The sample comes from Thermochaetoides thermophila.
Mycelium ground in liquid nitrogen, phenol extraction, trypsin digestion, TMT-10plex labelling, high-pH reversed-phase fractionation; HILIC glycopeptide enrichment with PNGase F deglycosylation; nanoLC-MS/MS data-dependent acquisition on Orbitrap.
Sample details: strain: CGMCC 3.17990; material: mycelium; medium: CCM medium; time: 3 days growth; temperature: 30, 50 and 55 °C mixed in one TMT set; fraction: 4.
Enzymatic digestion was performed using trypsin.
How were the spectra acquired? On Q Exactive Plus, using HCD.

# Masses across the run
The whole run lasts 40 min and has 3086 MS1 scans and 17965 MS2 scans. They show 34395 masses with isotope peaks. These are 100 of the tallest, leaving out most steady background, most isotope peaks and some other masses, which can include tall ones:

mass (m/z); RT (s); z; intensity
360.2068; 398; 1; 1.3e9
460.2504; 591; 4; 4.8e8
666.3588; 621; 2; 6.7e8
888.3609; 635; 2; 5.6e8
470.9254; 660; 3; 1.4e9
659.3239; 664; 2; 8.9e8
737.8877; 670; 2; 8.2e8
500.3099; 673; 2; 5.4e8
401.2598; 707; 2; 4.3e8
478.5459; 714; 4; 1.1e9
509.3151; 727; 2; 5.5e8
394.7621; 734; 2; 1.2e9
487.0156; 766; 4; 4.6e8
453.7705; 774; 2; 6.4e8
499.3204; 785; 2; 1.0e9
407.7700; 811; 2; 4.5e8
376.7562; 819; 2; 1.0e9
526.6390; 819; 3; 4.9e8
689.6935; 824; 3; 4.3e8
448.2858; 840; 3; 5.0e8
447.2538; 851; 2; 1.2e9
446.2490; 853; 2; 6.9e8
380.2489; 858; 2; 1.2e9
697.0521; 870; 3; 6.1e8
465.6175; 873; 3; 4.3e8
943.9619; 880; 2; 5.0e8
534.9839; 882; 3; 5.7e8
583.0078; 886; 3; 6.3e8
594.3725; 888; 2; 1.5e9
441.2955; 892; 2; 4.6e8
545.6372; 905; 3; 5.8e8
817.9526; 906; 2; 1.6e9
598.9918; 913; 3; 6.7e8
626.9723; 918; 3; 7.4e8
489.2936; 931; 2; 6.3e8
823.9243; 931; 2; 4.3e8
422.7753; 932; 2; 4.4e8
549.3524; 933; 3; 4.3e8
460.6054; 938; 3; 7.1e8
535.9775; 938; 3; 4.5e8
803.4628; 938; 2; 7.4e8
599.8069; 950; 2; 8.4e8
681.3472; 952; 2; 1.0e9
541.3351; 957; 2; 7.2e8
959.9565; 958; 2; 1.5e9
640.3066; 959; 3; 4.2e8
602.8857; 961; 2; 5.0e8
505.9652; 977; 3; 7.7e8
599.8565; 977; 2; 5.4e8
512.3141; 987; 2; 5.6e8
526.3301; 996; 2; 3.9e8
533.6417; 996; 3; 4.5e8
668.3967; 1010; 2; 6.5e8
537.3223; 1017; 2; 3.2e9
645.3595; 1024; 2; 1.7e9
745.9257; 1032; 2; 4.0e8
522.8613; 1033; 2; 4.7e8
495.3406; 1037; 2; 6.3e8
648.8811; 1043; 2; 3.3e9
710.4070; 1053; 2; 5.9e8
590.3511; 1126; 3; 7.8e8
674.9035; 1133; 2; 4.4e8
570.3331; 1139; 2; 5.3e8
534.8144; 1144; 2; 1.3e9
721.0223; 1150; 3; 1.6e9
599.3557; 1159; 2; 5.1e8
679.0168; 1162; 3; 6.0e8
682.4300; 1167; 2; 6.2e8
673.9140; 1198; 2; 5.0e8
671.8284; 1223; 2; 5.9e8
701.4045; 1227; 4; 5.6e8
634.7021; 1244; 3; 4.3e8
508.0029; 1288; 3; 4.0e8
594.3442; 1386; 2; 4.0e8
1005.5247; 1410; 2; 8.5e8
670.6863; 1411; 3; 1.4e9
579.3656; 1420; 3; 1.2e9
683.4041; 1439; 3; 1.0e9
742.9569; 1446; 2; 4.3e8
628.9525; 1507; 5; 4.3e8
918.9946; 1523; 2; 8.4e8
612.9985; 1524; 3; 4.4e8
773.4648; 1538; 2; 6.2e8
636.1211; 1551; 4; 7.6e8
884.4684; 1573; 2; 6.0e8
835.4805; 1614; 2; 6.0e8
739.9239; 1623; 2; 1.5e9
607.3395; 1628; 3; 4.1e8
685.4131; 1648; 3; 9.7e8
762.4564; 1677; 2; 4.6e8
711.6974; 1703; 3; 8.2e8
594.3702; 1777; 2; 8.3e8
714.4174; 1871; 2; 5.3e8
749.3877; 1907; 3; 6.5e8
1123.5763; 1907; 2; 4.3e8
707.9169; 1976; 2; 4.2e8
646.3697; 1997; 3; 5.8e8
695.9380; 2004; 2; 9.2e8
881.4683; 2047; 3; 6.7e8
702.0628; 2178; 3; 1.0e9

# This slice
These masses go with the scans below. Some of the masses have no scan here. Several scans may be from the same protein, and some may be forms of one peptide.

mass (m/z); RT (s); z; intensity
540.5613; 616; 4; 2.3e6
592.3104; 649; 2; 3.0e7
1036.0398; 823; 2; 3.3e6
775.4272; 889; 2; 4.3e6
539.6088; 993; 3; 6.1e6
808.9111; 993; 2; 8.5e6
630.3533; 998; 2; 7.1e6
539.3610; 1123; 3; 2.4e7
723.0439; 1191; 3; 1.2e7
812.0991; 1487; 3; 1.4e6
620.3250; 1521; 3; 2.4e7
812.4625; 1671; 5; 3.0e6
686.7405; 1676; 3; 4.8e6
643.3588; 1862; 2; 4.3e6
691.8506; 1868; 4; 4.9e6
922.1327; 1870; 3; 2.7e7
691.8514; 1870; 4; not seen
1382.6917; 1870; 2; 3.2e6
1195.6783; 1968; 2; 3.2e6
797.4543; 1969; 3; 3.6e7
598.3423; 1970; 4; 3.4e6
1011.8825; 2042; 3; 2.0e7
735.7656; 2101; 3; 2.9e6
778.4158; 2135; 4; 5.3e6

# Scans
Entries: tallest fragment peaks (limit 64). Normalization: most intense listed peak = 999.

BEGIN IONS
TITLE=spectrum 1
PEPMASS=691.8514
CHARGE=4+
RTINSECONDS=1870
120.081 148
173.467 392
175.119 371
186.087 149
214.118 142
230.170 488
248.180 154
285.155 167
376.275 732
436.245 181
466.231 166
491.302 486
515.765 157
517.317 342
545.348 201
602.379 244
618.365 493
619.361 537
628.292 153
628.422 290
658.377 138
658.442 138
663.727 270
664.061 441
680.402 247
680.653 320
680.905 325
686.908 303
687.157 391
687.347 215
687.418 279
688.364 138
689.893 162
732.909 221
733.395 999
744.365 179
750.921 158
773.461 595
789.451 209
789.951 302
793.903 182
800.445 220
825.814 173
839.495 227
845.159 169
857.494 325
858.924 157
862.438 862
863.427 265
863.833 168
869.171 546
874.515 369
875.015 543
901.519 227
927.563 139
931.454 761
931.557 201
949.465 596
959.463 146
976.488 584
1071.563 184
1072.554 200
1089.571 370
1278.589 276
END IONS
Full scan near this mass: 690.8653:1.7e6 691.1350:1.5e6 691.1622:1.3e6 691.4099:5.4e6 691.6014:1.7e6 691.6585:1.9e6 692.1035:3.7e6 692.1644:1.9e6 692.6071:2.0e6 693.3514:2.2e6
Candidate: [TMT6plex]-SSLTDESVDDLANVLNQDQDK[TMT6plex] (almost certain, 99%)
Fragment ions: 733.395 [b5], 862.438 [b6], 931.454 [b7-H2O], 376.275 [y1], 949.465 [b7], 976.488 [y6], 619.361 [y3], 618.365 [b4], 230.170 [whole tag], 491.302 [y2], 1089.571 [y7], 517.317 [b3], 1278.589 [b10], 687.347 [parent-H2O 4+], 1072.554 [y7-NH3], 1071.563 [y7-H2O], 285.155 [internal-ANV], 858.924 [y13 2+], 959.463 [y6-NH3]

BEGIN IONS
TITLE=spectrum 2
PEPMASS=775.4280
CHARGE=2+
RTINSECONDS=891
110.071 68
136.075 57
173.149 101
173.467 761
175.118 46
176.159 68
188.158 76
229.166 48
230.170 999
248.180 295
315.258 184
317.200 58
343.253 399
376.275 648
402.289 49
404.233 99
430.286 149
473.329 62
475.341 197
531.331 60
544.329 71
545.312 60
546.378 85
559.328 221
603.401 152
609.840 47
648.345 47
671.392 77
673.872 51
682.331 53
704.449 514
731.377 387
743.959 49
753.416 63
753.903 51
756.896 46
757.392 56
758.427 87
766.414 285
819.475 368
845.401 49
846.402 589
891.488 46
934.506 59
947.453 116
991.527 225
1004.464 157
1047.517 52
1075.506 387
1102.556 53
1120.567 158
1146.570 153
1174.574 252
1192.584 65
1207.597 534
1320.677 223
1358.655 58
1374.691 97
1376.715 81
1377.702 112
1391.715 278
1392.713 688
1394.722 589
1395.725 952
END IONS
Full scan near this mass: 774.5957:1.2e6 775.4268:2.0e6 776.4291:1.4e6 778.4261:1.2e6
Candidate: [TMT6plex]-LSEGDDTGAVK[TMT6plex] (almost certain, 99%)
Fragment ions: 230.170 [whole tag], 376.275 [y1], 846.402 [b6], 1207.597 [y10], 704.449 [y5], 343.253 [b1], 1075.506 [b9], 731.377 [b5], 819.475 [y6], 766.414 [parent-H2O 2+], 1174.574 [b10], 991.527 [y8], 559.328 [b3], 475.341 [y2], 315.258 [a1], 1120.567 [y9], 1004.464 [b8], 603.401 [y4], 430.286 [b2], 947.453 [b7], 546.378 [y3], 531.331 [a3], 934.506 [y7], 1102.556 [y9-H2O], 1047.517 [a9], 402.289 [a2]

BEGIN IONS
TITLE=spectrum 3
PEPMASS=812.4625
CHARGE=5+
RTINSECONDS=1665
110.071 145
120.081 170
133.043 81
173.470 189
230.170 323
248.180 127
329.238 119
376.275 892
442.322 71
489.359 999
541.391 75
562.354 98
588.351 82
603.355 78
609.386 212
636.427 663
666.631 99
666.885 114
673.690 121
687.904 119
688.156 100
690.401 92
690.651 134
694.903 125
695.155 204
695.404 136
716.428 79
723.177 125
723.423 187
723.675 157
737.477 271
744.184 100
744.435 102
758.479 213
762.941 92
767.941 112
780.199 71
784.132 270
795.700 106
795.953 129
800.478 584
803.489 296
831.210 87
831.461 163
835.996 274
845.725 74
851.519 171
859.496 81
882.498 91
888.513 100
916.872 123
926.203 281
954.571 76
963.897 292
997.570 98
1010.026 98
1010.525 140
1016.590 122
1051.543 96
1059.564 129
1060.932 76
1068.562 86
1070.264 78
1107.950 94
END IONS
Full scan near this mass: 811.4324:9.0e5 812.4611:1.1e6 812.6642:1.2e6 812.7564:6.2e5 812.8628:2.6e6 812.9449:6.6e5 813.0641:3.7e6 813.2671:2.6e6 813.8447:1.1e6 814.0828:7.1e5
Candidate: [TMT6plex]-VIVFDGK[TMT6plex]PGIDAHANK[TMT6plex]PESLLTGC[Carbamidomethyl]NTFLK[TMT6plex] (almost certain, 99%)
Fragment ions: 489.359 [y2], 376.275 [y1], 636.427 [y3], 800.478 [b11 2+], 230.170 [whole tag], 803.489 [b5], 963.897 [b21 3+], 926.203 [b20 3+], 835.996 [b12 2+], 737.477 [y4], 784.132 [b16 3+], 609.386 [b7 2+], 851.519 [y5], 120.081 [Imm-F], 110.071 [Imm-H], 1016.590 [b23 3+], 329.238 [b1], 888.513 [b19 3+], 997.570 [b22 3+], 1051.543 [y7-NH3], 1107.950 [b25 3+], 1068.562 [y7], 859.496 [b18 3+], 133.043 [Imm-C(cam)], 603.355 [b13 3+], 541.391 [b3], 442.322 [b2]

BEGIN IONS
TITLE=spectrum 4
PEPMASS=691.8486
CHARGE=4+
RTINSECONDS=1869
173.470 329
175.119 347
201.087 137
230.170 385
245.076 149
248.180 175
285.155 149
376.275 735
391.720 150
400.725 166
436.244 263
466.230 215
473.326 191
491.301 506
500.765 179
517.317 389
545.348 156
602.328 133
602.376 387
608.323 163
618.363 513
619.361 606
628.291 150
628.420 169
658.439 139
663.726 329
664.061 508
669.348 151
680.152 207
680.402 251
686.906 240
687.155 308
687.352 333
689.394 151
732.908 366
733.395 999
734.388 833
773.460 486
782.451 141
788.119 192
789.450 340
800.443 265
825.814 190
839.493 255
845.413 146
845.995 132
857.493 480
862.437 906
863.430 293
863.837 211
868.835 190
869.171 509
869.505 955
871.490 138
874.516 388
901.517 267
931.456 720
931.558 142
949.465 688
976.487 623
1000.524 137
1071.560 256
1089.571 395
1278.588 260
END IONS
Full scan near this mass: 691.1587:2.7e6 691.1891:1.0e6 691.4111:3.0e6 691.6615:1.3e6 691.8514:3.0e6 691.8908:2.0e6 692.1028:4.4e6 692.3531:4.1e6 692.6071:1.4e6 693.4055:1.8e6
Same precursor as scan 1 and at about the same time. Shared peaks include scan 1's b6, b7, b10, y1, y2, y3, y6 and y7.
Candidate: [TMT6plex]-SSLTDESVDDLANVLNQDQDK[TMT6plex] (almost certain, 99%)
Fragment ions: 733.395 [b5], 862.437 [b6], 734.388 [y4], 376.275 [y1], 931.456 [b7-H2O], 949.465 [b7], 976.487 [y6], 619.361 [y3], 618.363 [b4], 491.301 [y2], 1089.571 [y7], 517.317 [b3], 230.170 [whole tag], 1278.588 [b10], 1071.560 [y7-H2O], 285.155 [internal-ANV], 245.076 [internal-DE], 845.413 [y5-NH3], 602.328 [y3-NH3]

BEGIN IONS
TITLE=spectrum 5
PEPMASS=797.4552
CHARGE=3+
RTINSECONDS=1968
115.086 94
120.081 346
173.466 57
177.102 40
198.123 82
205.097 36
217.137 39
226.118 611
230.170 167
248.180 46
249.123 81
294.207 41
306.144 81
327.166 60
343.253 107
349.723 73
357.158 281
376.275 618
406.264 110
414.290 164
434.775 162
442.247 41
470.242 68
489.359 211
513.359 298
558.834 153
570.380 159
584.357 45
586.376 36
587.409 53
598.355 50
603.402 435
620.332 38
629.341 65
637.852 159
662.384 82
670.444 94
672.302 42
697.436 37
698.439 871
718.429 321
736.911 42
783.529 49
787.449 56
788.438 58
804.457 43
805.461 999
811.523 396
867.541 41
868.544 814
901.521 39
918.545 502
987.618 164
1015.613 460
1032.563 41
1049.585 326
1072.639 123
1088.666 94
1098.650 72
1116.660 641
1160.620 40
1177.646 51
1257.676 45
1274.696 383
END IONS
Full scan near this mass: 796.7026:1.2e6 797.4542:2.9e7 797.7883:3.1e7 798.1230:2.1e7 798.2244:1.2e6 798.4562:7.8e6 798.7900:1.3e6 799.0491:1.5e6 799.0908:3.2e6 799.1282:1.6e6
Candidate: [TMT6plex]-IAVGQLGFTPQMLSDNIK[TMT6plex] (almost certain, 99%)
Fragment ions: 805.461 [y5], 698.439 [b5], 868.544 [b7], 1116.660 [b9], 376.275 [y1], 226.118 [internal-PQ], 918.545 [y6], 1015.613 [b8], 603.402 [y3], 811.523 [b6], 1274.696 [y9], 120.081 [Imm-F], 1049.585 [y7], 718.429 [y4], 513.359 [b3], 357.158 [internal-PQM], 489.359 [y2], 230.170 [whole tag], 414.290 [b2], 987.618 [a8], 570.380 [b4], 637.852 [y9 2+], 343.253 [b1], 670.444 [a5], 1088.666 [a9], 198.123 [internal-PQ-CO], 306.144 [internal-GFT], 249.123 [internal-FT], 1098.650 [b9-H2O], 470.242 [internal-PQML], 629.341 [y9-NH3 2+], 327.166 [internal-TPQ], 788.438 [y5-NH3], 787.449 [y5-H2O], 1177.646 [y8], 783.529 [a6], 1257.676 [y9-NH3], 672.302 [internal-PQMLSD], 1032.563 [y7-NH3], 177.102 [internal-GF-CO], 1160.620 [y8-NH3], 901.521 [y6-NH3], 205.097 [internal-GF], 586.376 [y3-NH3]

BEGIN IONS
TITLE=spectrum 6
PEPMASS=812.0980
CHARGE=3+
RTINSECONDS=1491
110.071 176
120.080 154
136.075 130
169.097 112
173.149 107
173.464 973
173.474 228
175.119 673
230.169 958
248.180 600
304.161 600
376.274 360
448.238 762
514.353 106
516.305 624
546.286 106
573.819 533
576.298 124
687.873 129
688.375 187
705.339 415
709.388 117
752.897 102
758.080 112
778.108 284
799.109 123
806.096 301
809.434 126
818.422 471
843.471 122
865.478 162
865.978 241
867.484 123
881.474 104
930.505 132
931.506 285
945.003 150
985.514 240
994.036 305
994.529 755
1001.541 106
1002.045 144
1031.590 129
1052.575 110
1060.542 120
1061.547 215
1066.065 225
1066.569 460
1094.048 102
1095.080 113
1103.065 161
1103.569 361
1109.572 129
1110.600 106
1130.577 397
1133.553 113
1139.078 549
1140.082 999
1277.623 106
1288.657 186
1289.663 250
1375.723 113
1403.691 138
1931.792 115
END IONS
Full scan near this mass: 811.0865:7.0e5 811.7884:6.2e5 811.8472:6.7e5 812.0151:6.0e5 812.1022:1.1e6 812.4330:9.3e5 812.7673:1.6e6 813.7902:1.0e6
Candidate: [TMT6plex]-W[Dioxidation]QELIELDDK[TMT6plex]QLEER (highly likely, 90%)
Fragment ions: 230.169 [whole tag], 448.238 [b1], 175.119 [y1], 516.305 [y6 2+], 304.161 [y2], 573.819 [y7 2+], 818.422 [b4], 1066.569 [b13 2+ isotope], 705.339 [b3], 1130.577 [b14 2+], 994.036 [y14 2+], 806.096 [parent-H2O 3+], 931.506 [b5], 1289.663 [b8 isotope], 865.978 [y12 2+ isotope], 985.514 [y14-NH3 2+], 1066.065 [b13 2+], 688.375 [y9 2+ isotope], 1288.657 [b8], 865.478 [y12 2+], 945.003 [b11 2+], 1002.045 [b12 2+ isotope], 1403.691 [b9], 687.873 [y9 2+], 576.298 [b2], 1060.542 [b6], 546.286 [y4], 1001.541 [b12 2+]

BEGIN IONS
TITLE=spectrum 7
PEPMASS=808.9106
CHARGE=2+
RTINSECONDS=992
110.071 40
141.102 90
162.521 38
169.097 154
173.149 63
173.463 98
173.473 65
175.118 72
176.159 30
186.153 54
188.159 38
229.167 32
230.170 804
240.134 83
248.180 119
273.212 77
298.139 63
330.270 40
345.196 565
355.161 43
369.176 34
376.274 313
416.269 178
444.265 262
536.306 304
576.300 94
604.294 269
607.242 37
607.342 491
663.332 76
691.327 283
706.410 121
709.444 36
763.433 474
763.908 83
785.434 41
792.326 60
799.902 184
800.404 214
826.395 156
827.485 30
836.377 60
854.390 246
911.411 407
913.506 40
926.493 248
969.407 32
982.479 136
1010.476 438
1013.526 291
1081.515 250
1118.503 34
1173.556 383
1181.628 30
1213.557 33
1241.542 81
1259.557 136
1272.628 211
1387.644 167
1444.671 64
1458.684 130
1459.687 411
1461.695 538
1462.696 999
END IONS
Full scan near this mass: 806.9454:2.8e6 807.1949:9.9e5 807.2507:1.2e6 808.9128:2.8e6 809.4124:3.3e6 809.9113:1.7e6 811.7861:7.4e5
Candidate: [TMT6plex]-DVC[Carbamidomethyl]SYGVAC[Carbamidomethyl]K[TMT6plex] (almost certain, 99%)
Fragment ions: 230.170 [whole tag], 345.196 [b1], 607.342 [y3], 763.433 [y5], 1010.476 [b7], 911.411 [b6], 1173.556 [y8], 376.274 [y1], 536.306 [y2], 1013.526 [y7], 691.327 [b4], 604.294 [b3], 444.265 [b2], 1081.515 [b8], 926.493 [y6], 854.390 [b5], 800.404 [parent-NH3 2+], 1272.628 [y9], 799.902 [parent-H2O 2+], 416.269 [a2], 826.395 [a5], 982.479 [a7], 706.410 [y4], 576.300 [a3], 1241.542 [b9], 663.332 [a4], 836.377 [b5-H2O], 1213.557 [a9]

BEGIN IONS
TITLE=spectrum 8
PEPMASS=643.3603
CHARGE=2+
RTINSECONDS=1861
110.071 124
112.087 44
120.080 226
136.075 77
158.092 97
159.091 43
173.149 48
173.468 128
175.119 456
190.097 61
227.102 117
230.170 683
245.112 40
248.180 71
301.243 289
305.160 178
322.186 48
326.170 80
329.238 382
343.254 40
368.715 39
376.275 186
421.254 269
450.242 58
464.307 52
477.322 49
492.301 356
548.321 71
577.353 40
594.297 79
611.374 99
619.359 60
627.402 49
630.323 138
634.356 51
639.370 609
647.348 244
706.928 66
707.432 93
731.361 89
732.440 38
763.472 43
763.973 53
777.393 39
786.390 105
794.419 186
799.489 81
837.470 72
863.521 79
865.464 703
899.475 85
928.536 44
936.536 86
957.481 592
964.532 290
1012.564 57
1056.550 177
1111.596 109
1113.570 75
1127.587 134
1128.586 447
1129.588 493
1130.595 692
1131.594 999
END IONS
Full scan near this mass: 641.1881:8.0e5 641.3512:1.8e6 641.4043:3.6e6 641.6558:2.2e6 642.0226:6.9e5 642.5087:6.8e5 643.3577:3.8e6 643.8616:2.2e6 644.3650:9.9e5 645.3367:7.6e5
Candidate: [TMT6plex]-VYFPEVFR (almost certain, 99%)
Fragment ions: 865.464 [b5], 230.170 [whole tag], 639.370 [b3], 957.481 [y7], 175.119 [y1], 329.238 [b1], 492.301 [b2], 964.532 [b6], 301.243 [a1], 421.254 [y3], 647.348 [y5], 120.080 [Imm-F], 794.419 [y6], 305.160 [y2-NH3], 630.323 [y5-NH3], 227.102 [internal-PE], 1111.596 [b7], 611.374 [a3], 158.092 [y1-NH3], 936.536 [a6], 326.170 [internal-PEV], 136.075 [Imm-Y], 837.470 [a5], 464.307 [a2], 634.356 [parent-H2O 2+], 322.186 [y2], 112.087 [Imm-R-NH3], 777.393 [y6-NH3]

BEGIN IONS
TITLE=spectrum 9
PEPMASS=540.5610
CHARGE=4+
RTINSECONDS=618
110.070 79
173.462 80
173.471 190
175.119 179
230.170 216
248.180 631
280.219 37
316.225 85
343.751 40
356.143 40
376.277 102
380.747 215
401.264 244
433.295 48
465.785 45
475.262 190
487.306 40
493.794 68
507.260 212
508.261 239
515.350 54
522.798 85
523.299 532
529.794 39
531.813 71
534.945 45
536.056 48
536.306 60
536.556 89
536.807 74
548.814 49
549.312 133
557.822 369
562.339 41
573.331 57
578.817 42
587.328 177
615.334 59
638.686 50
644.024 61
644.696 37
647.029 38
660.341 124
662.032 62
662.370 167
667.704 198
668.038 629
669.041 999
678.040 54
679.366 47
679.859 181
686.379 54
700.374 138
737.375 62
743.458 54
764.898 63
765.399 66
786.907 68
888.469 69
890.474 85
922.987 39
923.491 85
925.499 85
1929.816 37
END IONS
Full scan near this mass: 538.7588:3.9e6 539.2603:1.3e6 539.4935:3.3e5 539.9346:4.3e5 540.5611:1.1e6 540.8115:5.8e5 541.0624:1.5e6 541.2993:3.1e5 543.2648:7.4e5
Candidate: [TMT6plex]-K[TMT6plex]VDEDQPEEVK[TMT6plex]R (almost certain, 99%)
Fragment ions: 523.299 [b5 2+], 557.822 [y7 2+], 401.264 [b3 2+], 230.170 [whole tag], 380.747 [y4 2+], 679.859 [y9 2+], 175.119 [y1], 587.328 [b6 2+], 662.370 [b11 3+], 700.374 [b8 2+], 549.312 [y7-NH3 2+], 536.556 [parent-NH3 4+ isotope], 316.225 [y3 2+], 536.807 [parent-NH3 4+ 2nd isotope], 786.907 [y11 2+], 493.794 [y6 2+], 765.399 [b9 2+ isotope], 764.898 [b9 2+], 737.375 [y10 2+], 536.306 [parent-NH3 4+], 615.334 [y8 2+], 743.458 [y4-NH3], 515.350 [y2-NH3], 548.814 [y7-H2O 2+], 536.056 [parent-H2O 4+], 465.785 [b4 2+], 578.817 [b6-NH3 2+], 356.143 [internal-PEE], 343.751 [b2 2+]

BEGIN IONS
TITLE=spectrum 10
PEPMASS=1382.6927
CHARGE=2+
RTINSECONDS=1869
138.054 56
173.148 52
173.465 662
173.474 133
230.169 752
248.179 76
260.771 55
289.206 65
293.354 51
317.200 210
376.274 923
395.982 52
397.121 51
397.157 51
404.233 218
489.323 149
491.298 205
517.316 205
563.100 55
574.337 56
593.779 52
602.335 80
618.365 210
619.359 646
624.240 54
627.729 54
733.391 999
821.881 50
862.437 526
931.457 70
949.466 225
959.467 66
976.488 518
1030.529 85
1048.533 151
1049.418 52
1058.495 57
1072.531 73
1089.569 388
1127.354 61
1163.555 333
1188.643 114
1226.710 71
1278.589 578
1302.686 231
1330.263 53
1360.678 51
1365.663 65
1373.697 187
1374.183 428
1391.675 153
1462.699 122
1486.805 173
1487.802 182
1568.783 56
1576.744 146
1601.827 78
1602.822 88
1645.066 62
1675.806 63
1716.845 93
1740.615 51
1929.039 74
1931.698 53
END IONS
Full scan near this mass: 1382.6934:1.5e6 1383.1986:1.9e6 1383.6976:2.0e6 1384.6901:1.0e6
The same neutral mass as scan 4, in a different charge state and at about the same time. Recurring here: that scan's b6, b7, b10, y1, y2, y3, y6 and y7.
Candidate: [TMT6plex]-SSLTDESVDDLANVLNQDQDK[TMT6plex] (almost certain, 99%)
Fragment ions: 733.391 [b5], 376.274 [y1], 230.169 [whole tag], 619.359 [y3], 1278.589 [b10], 862.437 [b6], 976.488 [y6], 1374.183 [parent-NH3 2+], 1089.569 [y7], 1163.555 [b9], 1302.686 [y9], 949.466 [b7], 404.233 [b2], 317.200 [b1], 618.365 [b4], 517.316 [b3], 491.298 [y2], 1373.697 [y10], 1487.802 [y11 isotope], 1486.805 [y11], 1391.675 [b11], 1048.533 [b8], 489.323 [a3], 1576.744 [b13], 1462.699 [b12], 1188.643 [y8], 1716.845 [y13], 1602.822 [y12 isotope], 1030.529 [b8-H2O], 602.335 [y3-NH3], 1601.827 [y12], 1072.531 [y7-NH3], 931.457 [b7-H2O], 959.467 [y6-NH3], 289.206 [a1], 1675.806 [b14]

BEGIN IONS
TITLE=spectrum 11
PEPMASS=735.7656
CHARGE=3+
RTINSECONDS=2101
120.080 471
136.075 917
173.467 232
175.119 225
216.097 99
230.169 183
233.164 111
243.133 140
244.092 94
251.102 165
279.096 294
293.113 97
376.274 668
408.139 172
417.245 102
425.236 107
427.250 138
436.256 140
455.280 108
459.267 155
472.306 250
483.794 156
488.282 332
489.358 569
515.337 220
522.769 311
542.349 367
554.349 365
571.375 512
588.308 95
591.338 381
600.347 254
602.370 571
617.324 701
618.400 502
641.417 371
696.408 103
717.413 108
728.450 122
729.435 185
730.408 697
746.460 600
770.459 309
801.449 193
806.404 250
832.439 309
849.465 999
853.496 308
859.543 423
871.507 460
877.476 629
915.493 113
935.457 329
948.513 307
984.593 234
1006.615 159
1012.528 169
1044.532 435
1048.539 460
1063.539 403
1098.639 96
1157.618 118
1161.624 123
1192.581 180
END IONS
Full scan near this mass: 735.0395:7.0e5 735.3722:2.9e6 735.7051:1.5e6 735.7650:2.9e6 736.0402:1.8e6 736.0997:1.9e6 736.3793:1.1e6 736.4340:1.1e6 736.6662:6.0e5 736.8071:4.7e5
Candidate: [TMT6plex]-TAISPATLNTFLQEIK[TMT6plex] (almost certain, 99%)
Fragment ions: 376.274 [y1], 746.460 [y4], 602.370 [b4], 489.358 [y2], 618.400 [y3], 120.080 [Imm-F], 871.507 [b7], 859.543 [y5], 770.459 [b6], 853.496 [b7-H2O], 984.593 [b8], 515.337 [b3], 729.435 [y4-NH3], 230.169 [whole tag], 1006.615 [y6], 728.450 [y4-H2O], 1098.639 [b9]
Another precursor seems to contribute: [TMT6plex]-ALQVC[Carbamidomethyl]NEIIEAFELGNR [z=3] - 175.119 [y1], 459.267 [y4], 542.349 [b3], 588.308 [y5], 641.417 [b4], 801.449 [b5], 915.493 [b6], 935.457 [y8], 1044.532 [b7], 1048.539 [y9], 1157.618 [b8], 1161.624 [y10]

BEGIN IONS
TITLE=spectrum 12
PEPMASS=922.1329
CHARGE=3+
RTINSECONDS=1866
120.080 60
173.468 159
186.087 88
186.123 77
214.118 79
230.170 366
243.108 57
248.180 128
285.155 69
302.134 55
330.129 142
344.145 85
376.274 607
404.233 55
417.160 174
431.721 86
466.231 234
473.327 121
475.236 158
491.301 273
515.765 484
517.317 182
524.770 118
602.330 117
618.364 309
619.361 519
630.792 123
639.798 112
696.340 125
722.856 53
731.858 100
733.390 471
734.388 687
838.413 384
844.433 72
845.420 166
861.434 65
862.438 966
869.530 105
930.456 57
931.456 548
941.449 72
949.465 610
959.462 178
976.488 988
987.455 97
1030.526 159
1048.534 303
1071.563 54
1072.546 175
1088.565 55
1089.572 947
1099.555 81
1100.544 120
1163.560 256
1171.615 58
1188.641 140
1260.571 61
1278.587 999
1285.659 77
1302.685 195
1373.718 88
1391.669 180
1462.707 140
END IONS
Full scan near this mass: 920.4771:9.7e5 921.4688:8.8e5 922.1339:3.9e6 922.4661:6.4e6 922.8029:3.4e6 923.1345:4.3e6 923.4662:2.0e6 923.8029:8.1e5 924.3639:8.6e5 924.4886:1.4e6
Same neutral mass as scan 1, at another charge and at about the same time. The peaks in common include that scan's b6, b7, b10, y1, y2, y3, y6 and y7.
Candidate: [TMT6plex]-SSLTDESVDDLANVLNQDQDK[TMT6plex] (almost certain, 99%)
Fragment ions: 1278.587 [b10], 976.488 [y6], 862.438 [b6], 1089.572 [y7], 734.388 [y4], 949.465 [b7], 376.274 [y1], 931.456 [b7-H2O], 619.361 [y3], 733.390 [b5], 230.170 [whole tag], 618.364 [b4], 1048.534 [b8], 491.301 [y2], 1163.560 [b9], 1302.685 [y9], 517.317 [b3], 1391.669 [b11], 959.462 [y6-NH3], 1072.546 [y7-NH3], 417.160 [internal-SVDD], 845.420 [y5-NH3], 1030.526 [b8-H2O], 330.129 [internal-VDD], 1188.641 [y8], 1462.707 [b12], 602.330 [y3-NH3], 186.087 [internal-AN], 1373.718 [y10], 344.145 [internal-DDL], 214.118 [internal-NV], 186.123 [internal-NV-CO], 1285.659 [y9-NH3], 285.155 [internal-ANV], 1260.571 [b10-H2O], 1171.615 [y8-NH3], 243.108 [internal-NQ], 302.134 [internal-SVD], 404.233 [b2], 1071.563 [y7-H2O]

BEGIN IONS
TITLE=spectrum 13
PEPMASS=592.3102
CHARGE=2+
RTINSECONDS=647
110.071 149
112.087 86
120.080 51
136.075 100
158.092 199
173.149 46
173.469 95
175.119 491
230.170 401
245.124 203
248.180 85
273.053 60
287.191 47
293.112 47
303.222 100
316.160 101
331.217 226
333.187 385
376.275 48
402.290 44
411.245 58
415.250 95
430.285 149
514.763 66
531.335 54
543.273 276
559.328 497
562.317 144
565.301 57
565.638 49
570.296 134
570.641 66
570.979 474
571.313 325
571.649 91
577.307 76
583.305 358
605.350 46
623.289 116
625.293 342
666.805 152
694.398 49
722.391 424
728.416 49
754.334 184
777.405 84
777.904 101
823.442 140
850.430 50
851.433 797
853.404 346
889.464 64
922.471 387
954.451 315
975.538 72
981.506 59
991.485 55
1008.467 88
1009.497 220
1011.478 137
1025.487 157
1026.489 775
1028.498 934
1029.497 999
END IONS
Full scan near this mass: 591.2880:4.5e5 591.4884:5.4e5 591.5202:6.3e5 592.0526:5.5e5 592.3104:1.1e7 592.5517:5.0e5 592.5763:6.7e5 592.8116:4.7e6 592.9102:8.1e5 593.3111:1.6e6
Candidate: [TMT6plex]-TVEYEASR (almost certain, 99%)
Fragment ions: 851.433 [b5], 559.328 [b3], 175.119 [y1], 722.391 [b4], 230.170 [whole tag], 922.471 [b6], 333.187 [y3], 583.305 [parent-H2O 2+], 853.404 [y7], 625.293 [y5], 331.217 [b1], 1009.497 [b7], 245.124 [y2-NH3], 158.092 [y1-NH3], 754.334 [y6], 430.285 [b2], 823.442 [a5], 316.160 [y3-NH3], 303.222 [a1], 136.075 [Imm-Y], 112.087 [Imm-R-NH3], 981.506 [a7], 991.485 [b7-H2O], 531.335 [a3], 694.398 [a4], 293.112 [internal-EY], 402.290 [a2]

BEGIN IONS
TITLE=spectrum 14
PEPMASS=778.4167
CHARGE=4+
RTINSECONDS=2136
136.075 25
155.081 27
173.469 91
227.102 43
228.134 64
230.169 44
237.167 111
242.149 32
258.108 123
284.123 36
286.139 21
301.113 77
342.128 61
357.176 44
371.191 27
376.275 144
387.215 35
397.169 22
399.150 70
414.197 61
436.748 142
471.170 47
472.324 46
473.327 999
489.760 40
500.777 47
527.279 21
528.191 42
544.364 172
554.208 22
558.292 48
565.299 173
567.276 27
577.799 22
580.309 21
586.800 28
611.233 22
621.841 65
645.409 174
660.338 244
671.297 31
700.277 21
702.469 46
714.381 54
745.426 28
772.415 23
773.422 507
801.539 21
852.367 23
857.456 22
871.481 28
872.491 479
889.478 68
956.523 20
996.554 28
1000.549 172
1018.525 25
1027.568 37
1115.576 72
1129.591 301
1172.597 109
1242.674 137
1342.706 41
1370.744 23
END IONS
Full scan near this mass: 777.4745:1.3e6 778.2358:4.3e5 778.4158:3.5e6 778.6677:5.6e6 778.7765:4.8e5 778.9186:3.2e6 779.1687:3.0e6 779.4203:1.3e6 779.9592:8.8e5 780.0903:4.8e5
Candidate: [TMT6plex]-TEAEIVQEIQGDLLGLGPEDETAPK[TMT6plex] (almost certain, 99%)
Fragment ions: 473.327 [y2], 773.422 [b5], 872.491 [b6], 1129.591 [b8], 660.338 [b4], 645.409 [y4], 1000.549 [b7], 544.364 [y3], 376.275 [y1], 1242.674 [b9], 258.108 [internal-QE], 237.167 [y2 2+], 1172.597 [y9], 301.113 [internal-QGD], 1115.576 [y8], 399.150 [internal-GPED], 889.478 [y6], 228.134 [internal-VQ], 342.128 [internal-PED], 414.197 [internal-IQGD], 558.292 [y8 2+], 471.170 [internal-PEDE], 357.176 [internal-VQE], 230.169 [whole tag], 227.102 [internal-PE], 1342.706 [y11], 284.123 [internal-GPE], 242.149 [internal-IQ], 586.800 [y9 2+], 745.426 [a5], 155.081 [internal-GP], 371.191 [internal-QEI], 1018.525 [y7], 1370.744 [b10], 577.799 [y9-H2O 2+], 286.139 [internal-GDL]

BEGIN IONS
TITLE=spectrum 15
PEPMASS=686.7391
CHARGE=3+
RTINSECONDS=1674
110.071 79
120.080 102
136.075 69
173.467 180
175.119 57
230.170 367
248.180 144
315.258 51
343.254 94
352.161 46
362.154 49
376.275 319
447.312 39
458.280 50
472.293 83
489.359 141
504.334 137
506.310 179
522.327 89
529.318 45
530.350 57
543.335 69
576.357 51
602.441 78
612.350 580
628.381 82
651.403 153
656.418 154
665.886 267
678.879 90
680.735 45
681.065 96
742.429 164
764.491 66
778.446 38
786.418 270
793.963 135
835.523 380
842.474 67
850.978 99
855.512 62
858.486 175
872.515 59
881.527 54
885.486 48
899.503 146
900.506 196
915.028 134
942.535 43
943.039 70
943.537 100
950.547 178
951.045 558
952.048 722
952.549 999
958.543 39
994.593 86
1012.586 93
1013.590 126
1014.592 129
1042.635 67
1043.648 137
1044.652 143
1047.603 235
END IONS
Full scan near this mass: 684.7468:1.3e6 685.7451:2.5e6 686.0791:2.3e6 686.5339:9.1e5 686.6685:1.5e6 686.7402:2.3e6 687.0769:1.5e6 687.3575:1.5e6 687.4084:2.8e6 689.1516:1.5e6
Candidate: [TMT6plex]-LEGVNIRPDALFQK[TMT6plex] (almost certain, 99%)
Fragment ions: 612.350 [b9 2+], 835.523 [y5], 230.170 [whole tag], 376.275 [y1], 1047.603 [y7], 506.310 [b7 2+], 950.547 [y6], 858.486 [y13 2+], 742.429 [b5], 651.403 [y3], 504.334 [y2], 793.963 [y12 2+], 120.080 [Imm-F], 681.065 [parent-NH3 3+], 343.254 [b1], 994.593 [b7-NH3], 472.293 [b2], 628.381 [b4], 764.491 [y4], 855.512 [b6], 315.258 [a1], 680.735 [parent-H2O 3+], 529.318 [b3]
Another precursor seems to contribute: [TMT6plex]-AAVEEGILPGGGTALIK[TMT6plex] [z=3] - 489.359 [y2], 602.441 [y3], 786.418 [b6], 899.503 [b7], 1012.586 [b8]

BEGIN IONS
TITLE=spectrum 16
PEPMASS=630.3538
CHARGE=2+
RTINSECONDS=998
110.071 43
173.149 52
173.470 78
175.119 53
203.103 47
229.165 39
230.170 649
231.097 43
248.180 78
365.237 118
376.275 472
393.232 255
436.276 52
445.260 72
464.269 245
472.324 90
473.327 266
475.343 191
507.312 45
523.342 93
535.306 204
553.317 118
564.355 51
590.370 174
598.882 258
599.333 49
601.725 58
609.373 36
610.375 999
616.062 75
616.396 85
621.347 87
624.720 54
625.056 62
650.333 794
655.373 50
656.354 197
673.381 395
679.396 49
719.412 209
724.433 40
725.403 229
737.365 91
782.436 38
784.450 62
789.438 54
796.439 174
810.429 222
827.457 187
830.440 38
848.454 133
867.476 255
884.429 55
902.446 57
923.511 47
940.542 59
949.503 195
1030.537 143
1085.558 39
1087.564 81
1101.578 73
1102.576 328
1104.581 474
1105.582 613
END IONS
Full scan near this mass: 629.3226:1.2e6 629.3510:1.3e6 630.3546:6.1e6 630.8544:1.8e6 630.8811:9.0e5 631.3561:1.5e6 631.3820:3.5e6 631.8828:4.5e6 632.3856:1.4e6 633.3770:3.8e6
Candidate: [TMT6plex]-YAAN[Deamidated]SFK[TMT6plex] (almost certain, 99%)
Fragment ions: 610.375 [y3], 650.333 [b4], 230.170 [whole tag], 376.275 [y1], 393.232 [b1], 867.476 [y6], 464.269 [b2], 725.403 [y4], 535.306 [b3], 796.439 [y5], 365.237 [a1], 523.342 [y2], 737.365 [b5], 621.347 [parent-H2O 2+], 884.429 [b6], 436.276 [a2], 507.312 [a3]

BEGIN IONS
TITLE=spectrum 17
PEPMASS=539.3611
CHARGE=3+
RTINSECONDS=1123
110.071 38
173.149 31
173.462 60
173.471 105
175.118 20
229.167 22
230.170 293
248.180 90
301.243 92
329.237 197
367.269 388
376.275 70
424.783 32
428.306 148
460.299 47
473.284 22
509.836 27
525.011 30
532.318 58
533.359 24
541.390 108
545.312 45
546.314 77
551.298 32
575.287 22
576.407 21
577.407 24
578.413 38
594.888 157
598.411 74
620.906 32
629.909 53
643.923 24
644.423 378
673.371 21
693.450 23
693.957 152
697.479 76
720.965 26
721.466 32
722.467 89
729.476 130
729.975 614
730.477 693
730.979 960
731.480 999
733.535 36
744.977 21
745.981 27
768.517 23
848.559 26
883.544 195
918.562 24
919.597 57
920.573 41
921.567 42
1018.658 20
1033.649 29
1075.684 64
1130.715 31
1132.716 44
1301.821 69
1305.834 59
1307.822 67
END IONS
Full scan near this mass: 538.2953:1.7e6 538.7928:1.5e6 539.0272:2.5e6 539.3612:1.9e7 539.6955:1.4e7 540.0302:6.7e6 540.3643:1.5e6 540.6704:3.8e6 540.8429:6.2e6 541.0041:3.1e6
Candidate: [TMT6plex]-VVLGVADK[TMT6plex]K[TMT6plex] (almost certain, 99%)
Fragment ions: 367.269 [y2 2+], 644.423 [y8 2+], 230.170 [whole tag], 329.237 [b1], 883.544 [b7], 594.888 [y7 2+], 428.306 [b2], 541.390 [b3], 301.243 [a1], 697.479 [b5], 598.411 [b4], 376.275 [y1], 1075.684 [y6], 919.597 [y4], 460.299 [y4 2+], 733.535 [y2], 620.906 [b8 2+], 424.783 [y3 2+], 509.836 [y5 2+], 848.559 [y3], 533.359 [parent-H2O 3+], 768.517 [b6], 1018.658 [y5]

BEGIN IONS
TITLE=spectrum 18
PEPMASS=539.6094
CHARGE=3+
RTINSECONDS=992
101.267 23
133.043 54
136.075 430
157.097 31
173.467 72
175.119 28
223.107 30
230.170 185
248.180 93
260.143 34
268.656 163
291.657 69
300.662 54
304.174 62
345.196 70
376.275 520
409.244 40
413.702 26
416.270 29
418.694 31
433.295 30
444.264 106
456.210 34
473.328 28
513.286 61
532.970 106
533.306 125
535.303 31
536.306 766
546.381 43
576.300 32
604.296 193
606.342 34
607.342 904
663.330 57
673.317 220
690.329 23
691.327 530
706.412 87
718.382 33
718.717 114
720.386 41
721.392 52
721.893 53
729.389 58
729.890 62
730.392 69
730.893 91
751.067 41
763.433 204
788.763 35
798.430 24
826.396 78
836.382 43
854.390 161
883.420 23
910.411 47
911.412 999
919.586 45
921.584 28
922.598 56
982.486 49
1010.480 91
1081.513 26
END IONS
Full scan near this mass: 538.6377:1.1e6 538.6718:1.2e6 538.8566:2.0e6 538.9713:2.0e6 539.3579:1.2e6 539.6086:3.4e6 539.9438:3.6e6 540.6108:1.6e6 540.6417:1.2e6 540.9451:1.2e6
Same neutral mass as scan 7, at another charge and at about the same time. The peaks in common include scan 7's b6, b7, b8, y1, y2, y3, y4 and y5.
Candidate: [TMT6plex]-DVC[Carbamidomethyl]SYGVAC[Carbamidomethyl]K[TMT6plex] (almost certain, 99%)
Fragment ions: 911.412 [b6], 607.342 [y3], 536.306 [y2], 691.327 [b4], 376.275 [y1], 136.075 [Imm-Y], 673.317 [b4-H2O], 763.433 [y5], 604.296 [b3], 230.170 [whole tag], 268.656 [y2 2+], 854.390 [b5], 444.264 [b2], 1010.480 [b7], 706.412 [y4], 826.396 [a5], 345.196 [b1], 304.174 [y3 2+], 663.330 [a4], 133.043 [Imm-C(cam)], 982.486 [a7], 836.382 [b5-H2O], 260.143 [y2-NH3 2+], 576.300 [a3], 157.097 [internal-GV], 416.270 [a2], 1081.513 [b8], 883.420 [a6]

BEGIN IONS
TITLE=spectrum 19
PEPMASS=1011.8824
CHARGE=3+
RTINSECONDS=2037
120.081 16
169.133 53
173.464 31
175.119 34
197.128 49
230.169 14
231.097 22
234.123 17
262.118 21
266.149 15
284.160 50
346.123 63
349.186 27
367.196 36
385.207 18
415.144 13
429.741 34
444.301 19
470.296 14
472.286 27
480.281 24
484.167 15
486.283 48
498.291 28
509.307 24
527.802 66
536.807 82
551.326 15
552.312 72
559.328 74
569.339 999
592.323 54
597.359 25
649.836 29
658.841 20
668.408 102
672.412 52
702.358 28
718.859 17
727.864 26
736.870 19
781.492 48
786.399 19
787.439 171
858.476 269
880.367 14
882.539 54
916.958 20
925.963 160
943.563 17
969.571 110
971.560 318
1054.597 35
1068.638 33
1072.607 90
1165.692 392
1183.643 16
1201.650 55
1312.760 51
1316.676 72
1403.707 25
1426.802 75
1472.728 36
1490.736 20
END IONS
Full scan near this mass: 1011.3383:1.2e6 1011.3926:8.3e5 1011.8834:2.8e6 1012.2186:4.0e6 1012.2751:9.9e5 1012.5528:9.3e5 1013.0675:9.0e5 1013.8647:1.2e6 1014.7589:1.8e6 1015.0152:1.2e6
Candidate: no reliable match

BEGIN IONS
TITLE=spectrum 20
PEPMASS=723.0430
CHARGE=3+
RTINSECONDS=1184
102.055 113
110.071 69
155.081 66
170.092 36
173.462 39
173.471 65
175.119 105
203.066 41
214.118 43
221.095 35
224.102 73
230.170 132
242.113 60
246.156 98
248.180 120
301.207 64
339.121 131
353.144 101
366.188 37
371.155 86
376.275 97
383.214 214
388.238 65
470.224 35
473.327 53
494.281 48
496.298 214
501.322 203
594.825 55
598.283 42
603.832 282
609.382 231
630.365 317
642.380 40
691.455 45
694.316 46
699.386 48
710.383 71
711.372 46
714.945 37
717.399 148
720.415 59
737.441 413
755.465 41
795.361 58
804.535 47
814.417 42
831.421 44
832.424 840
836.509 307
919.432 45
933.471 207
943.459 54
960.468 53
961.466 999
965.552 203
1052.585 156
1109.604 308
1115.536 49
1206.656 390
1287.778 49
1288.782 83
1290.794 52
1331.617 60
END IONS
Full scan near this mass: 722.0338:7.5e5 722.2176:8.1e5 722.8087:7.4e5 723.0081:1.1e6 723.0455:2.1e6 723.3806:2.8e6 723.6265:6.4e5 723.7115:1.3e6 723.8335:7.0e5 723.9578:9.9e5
Candidate: [TMT6plex]-ASLESDEPGSEVQLLHAR (almost certain, 99%)
Fragment ions: 961.466 [b7], 832.424 [b6], 737.441 [y6], 1206.656 [y11], 630.365 [b4], 1109.604 [y10], 836.509 [y7], 603.832 [y11 2+], 609.382 [y5], 496.298 [y4], 383.214 [y3], 933.471 [a7], 965.552 [y8], 501.322 [b3], 1052.585 [y9], 717.399 [b5], 230.170 [whole tag], 102.055 [Imm-E], 175.119 [y1], 246.156 [y2], 371.155 [internal-EPGS], 224.102 [internal-PGS-H2O], 110.071 [Imm-H], 155.081 [internal-PG], 388.238 [b2], 301.207 [b1], 1331.617 [b11], 242.113 [internal-PGS], 720.415 [y6-NH3], 594.825 [y11-H2O 2+], 943.459 [b7-H2O], 473.327 [a3], 1115.536 [b9], 699.386 [b5-H2O], 814.417 [b6-H2O], 598.283 [internal-PGSEVQ], 203.066 [internal-SD], 366.188 [y3-NH3], 470.224 [internal-PGSEV]

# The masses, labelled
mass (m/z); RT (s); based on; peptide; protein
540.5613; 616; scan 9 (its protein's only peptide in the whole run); [TMT6plex]-K[TMT6plex]VDEDQPEEVK[TMT6plex]R; 18S rRNA factor 2 (G0S487) (rests on one peptide)
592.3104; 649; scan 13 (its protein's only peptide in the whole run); [TMT6plex]-TVEYEASR; ABC transporter domain-containing protein (G0SA53) (rests on one peptide)
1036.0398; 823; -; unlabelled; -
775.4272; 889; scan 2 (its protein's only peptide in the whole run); [TMT6plex]-LSEGDDTGAVK[TMT6plex]; GTPase-activator protein for rho-like GTPases-like protein (G0SCH7) (rests on one peptide)
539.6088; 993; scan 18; [TMT6plex]-DVC[Carbamidomethyl]SYGVAC[Carbamidomethyl]K[TMT6plex]; Nab2-like CCCH zinc finger domain-containing protein (G0SCL7)
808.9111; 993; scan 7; [TMT6plex]-DVC[Carbamidomethyl]SYGVAC[Carbamidomethyl]K[TMT6plex]; Nab2-like CCCH zinc finger domain-containing protein (G0SCL7)
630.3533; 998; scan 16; [TMT6plex]-YAAN[Deamidated]SFK[TMT6plex]; RLI1
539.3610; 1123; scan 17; [TMT6plex]-VVLGVADK[TMT6plex]K[TMT6plex]; Nucleolar protein 56 (G0S2U4)
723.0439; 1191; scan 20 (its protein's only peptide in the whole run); [TMT6plex]-ASLESDEPGSEVQLLHAR; Pre-mRNA-splicing factor RSE1 (G0S5A2) (rests on one peptide)
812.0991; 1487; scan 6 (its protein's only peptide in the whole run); [TMT6plex]-W[Dioxidation]QELIELDDK[TMT6plex]QLEER; RNA-binding protein VTS1 (G0S749) (rests on one peptide)
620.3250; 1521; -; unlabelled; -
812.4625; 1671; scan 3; [TMT6plex]-VIVFDGK[TMT6plex]PGIDAHANK[TMT6plex]PESLLTGC[Carbamidomethyl]NTFLK[TMT6plex]; RLI1
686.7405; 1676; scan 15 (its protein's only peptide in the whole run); [TMT6plex]-LEGVNIRPDALFQK[TMT6plex]; Folylpolyglutamate synthase (G0SHY7) (rests on one peptide)
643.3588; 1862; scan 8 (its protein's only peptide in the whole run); [TMT6plex]-VYFPEVFR; DUF7923 domain-containing protein (G0S3Z7) (rests on one peptide)
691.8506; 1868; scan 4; [TMT6plex]-SSLTDESVDDLANVLNQDQDK[TMT6plex]; Nucleolar protein 56 (G0S2U4)
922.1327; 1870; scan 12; [TMT6plex]-SSLTDESVDDLANVLNQDQDK[TMT6plex]; Nucleolar protein 56 (G0S2U4)
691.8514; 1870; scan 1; [TMT6plex]-SSLTDESVDDLANVLNQDQDK[TMT6plex]; Nucleolar protein 56 (G0S2U4)
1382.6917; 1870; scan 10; [TMT6plex]-SSLTDESVDDLANVLNQDQDK[TMT6plex]; Nucleolar protein 56 (G0S2U4)
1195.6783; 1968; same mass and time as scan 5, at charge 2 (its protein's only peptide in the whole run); [TMT6plex]-IAVGQLGFTPQMLSDNIK[TMT6plex]; Ribosomal protein L1-like protein (G0S5N9) (rests on one peptide)
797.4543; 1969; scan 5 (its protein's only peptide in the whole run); [TMT6plex]-IAVGQLGFTPQMLSDNIK[TMT6plex]; Ribosomal protein L1-like protein (G0S5N9) (rests on one peptide)
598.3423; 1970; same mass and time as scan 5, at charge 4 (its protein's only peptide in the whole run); [TMT6plex]-IAVGQLGFTPQMLSDNIK[TMT6plex]; Ribosomal protein L1-like protein (G0S5N9) (rests on one peptide)
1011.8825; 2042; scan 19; unlabelled; -
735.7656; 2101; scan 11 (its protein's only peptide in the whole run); [TMT6plex]-TAISPATLNTFLQEIK[TMT6plex]; Putative nonsense-mediated protein (G0S8H1) (rests on one peptide)
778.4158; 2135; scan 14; [TMT6plex]-TEAEIVQEIQGDLLGLGPEDETAPK[TMT6plex]; Nab2-like CCCH zinc finger domain-containing protein (G0SCL7)

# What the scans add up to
- Scans 1, 4, 10, 12 and 17: 2 peptides of Nucleolar protein 56 (CTHT_0018510, G0S2U4, Chaetomium thermophilum). These scans cover residues 96-104 and 230-250 of its 523 residues.
- Scans 3 and 16: 2 peptides of Translation initiation factor RLI1 (RLI1, G0SEV9, Chaetomium thermophilum). These scans cover residues 87-93 and 535-563 of its 611 residues.
- Scans 7, 14 and 18: 2 peptides of Nab2-like CCCH zinc finger domain-containing protein (CTHT_0057680, G0SCL7, Chaetomium thermophilum). These scans cover residues 51-75 and 373-382 of its 515 residues.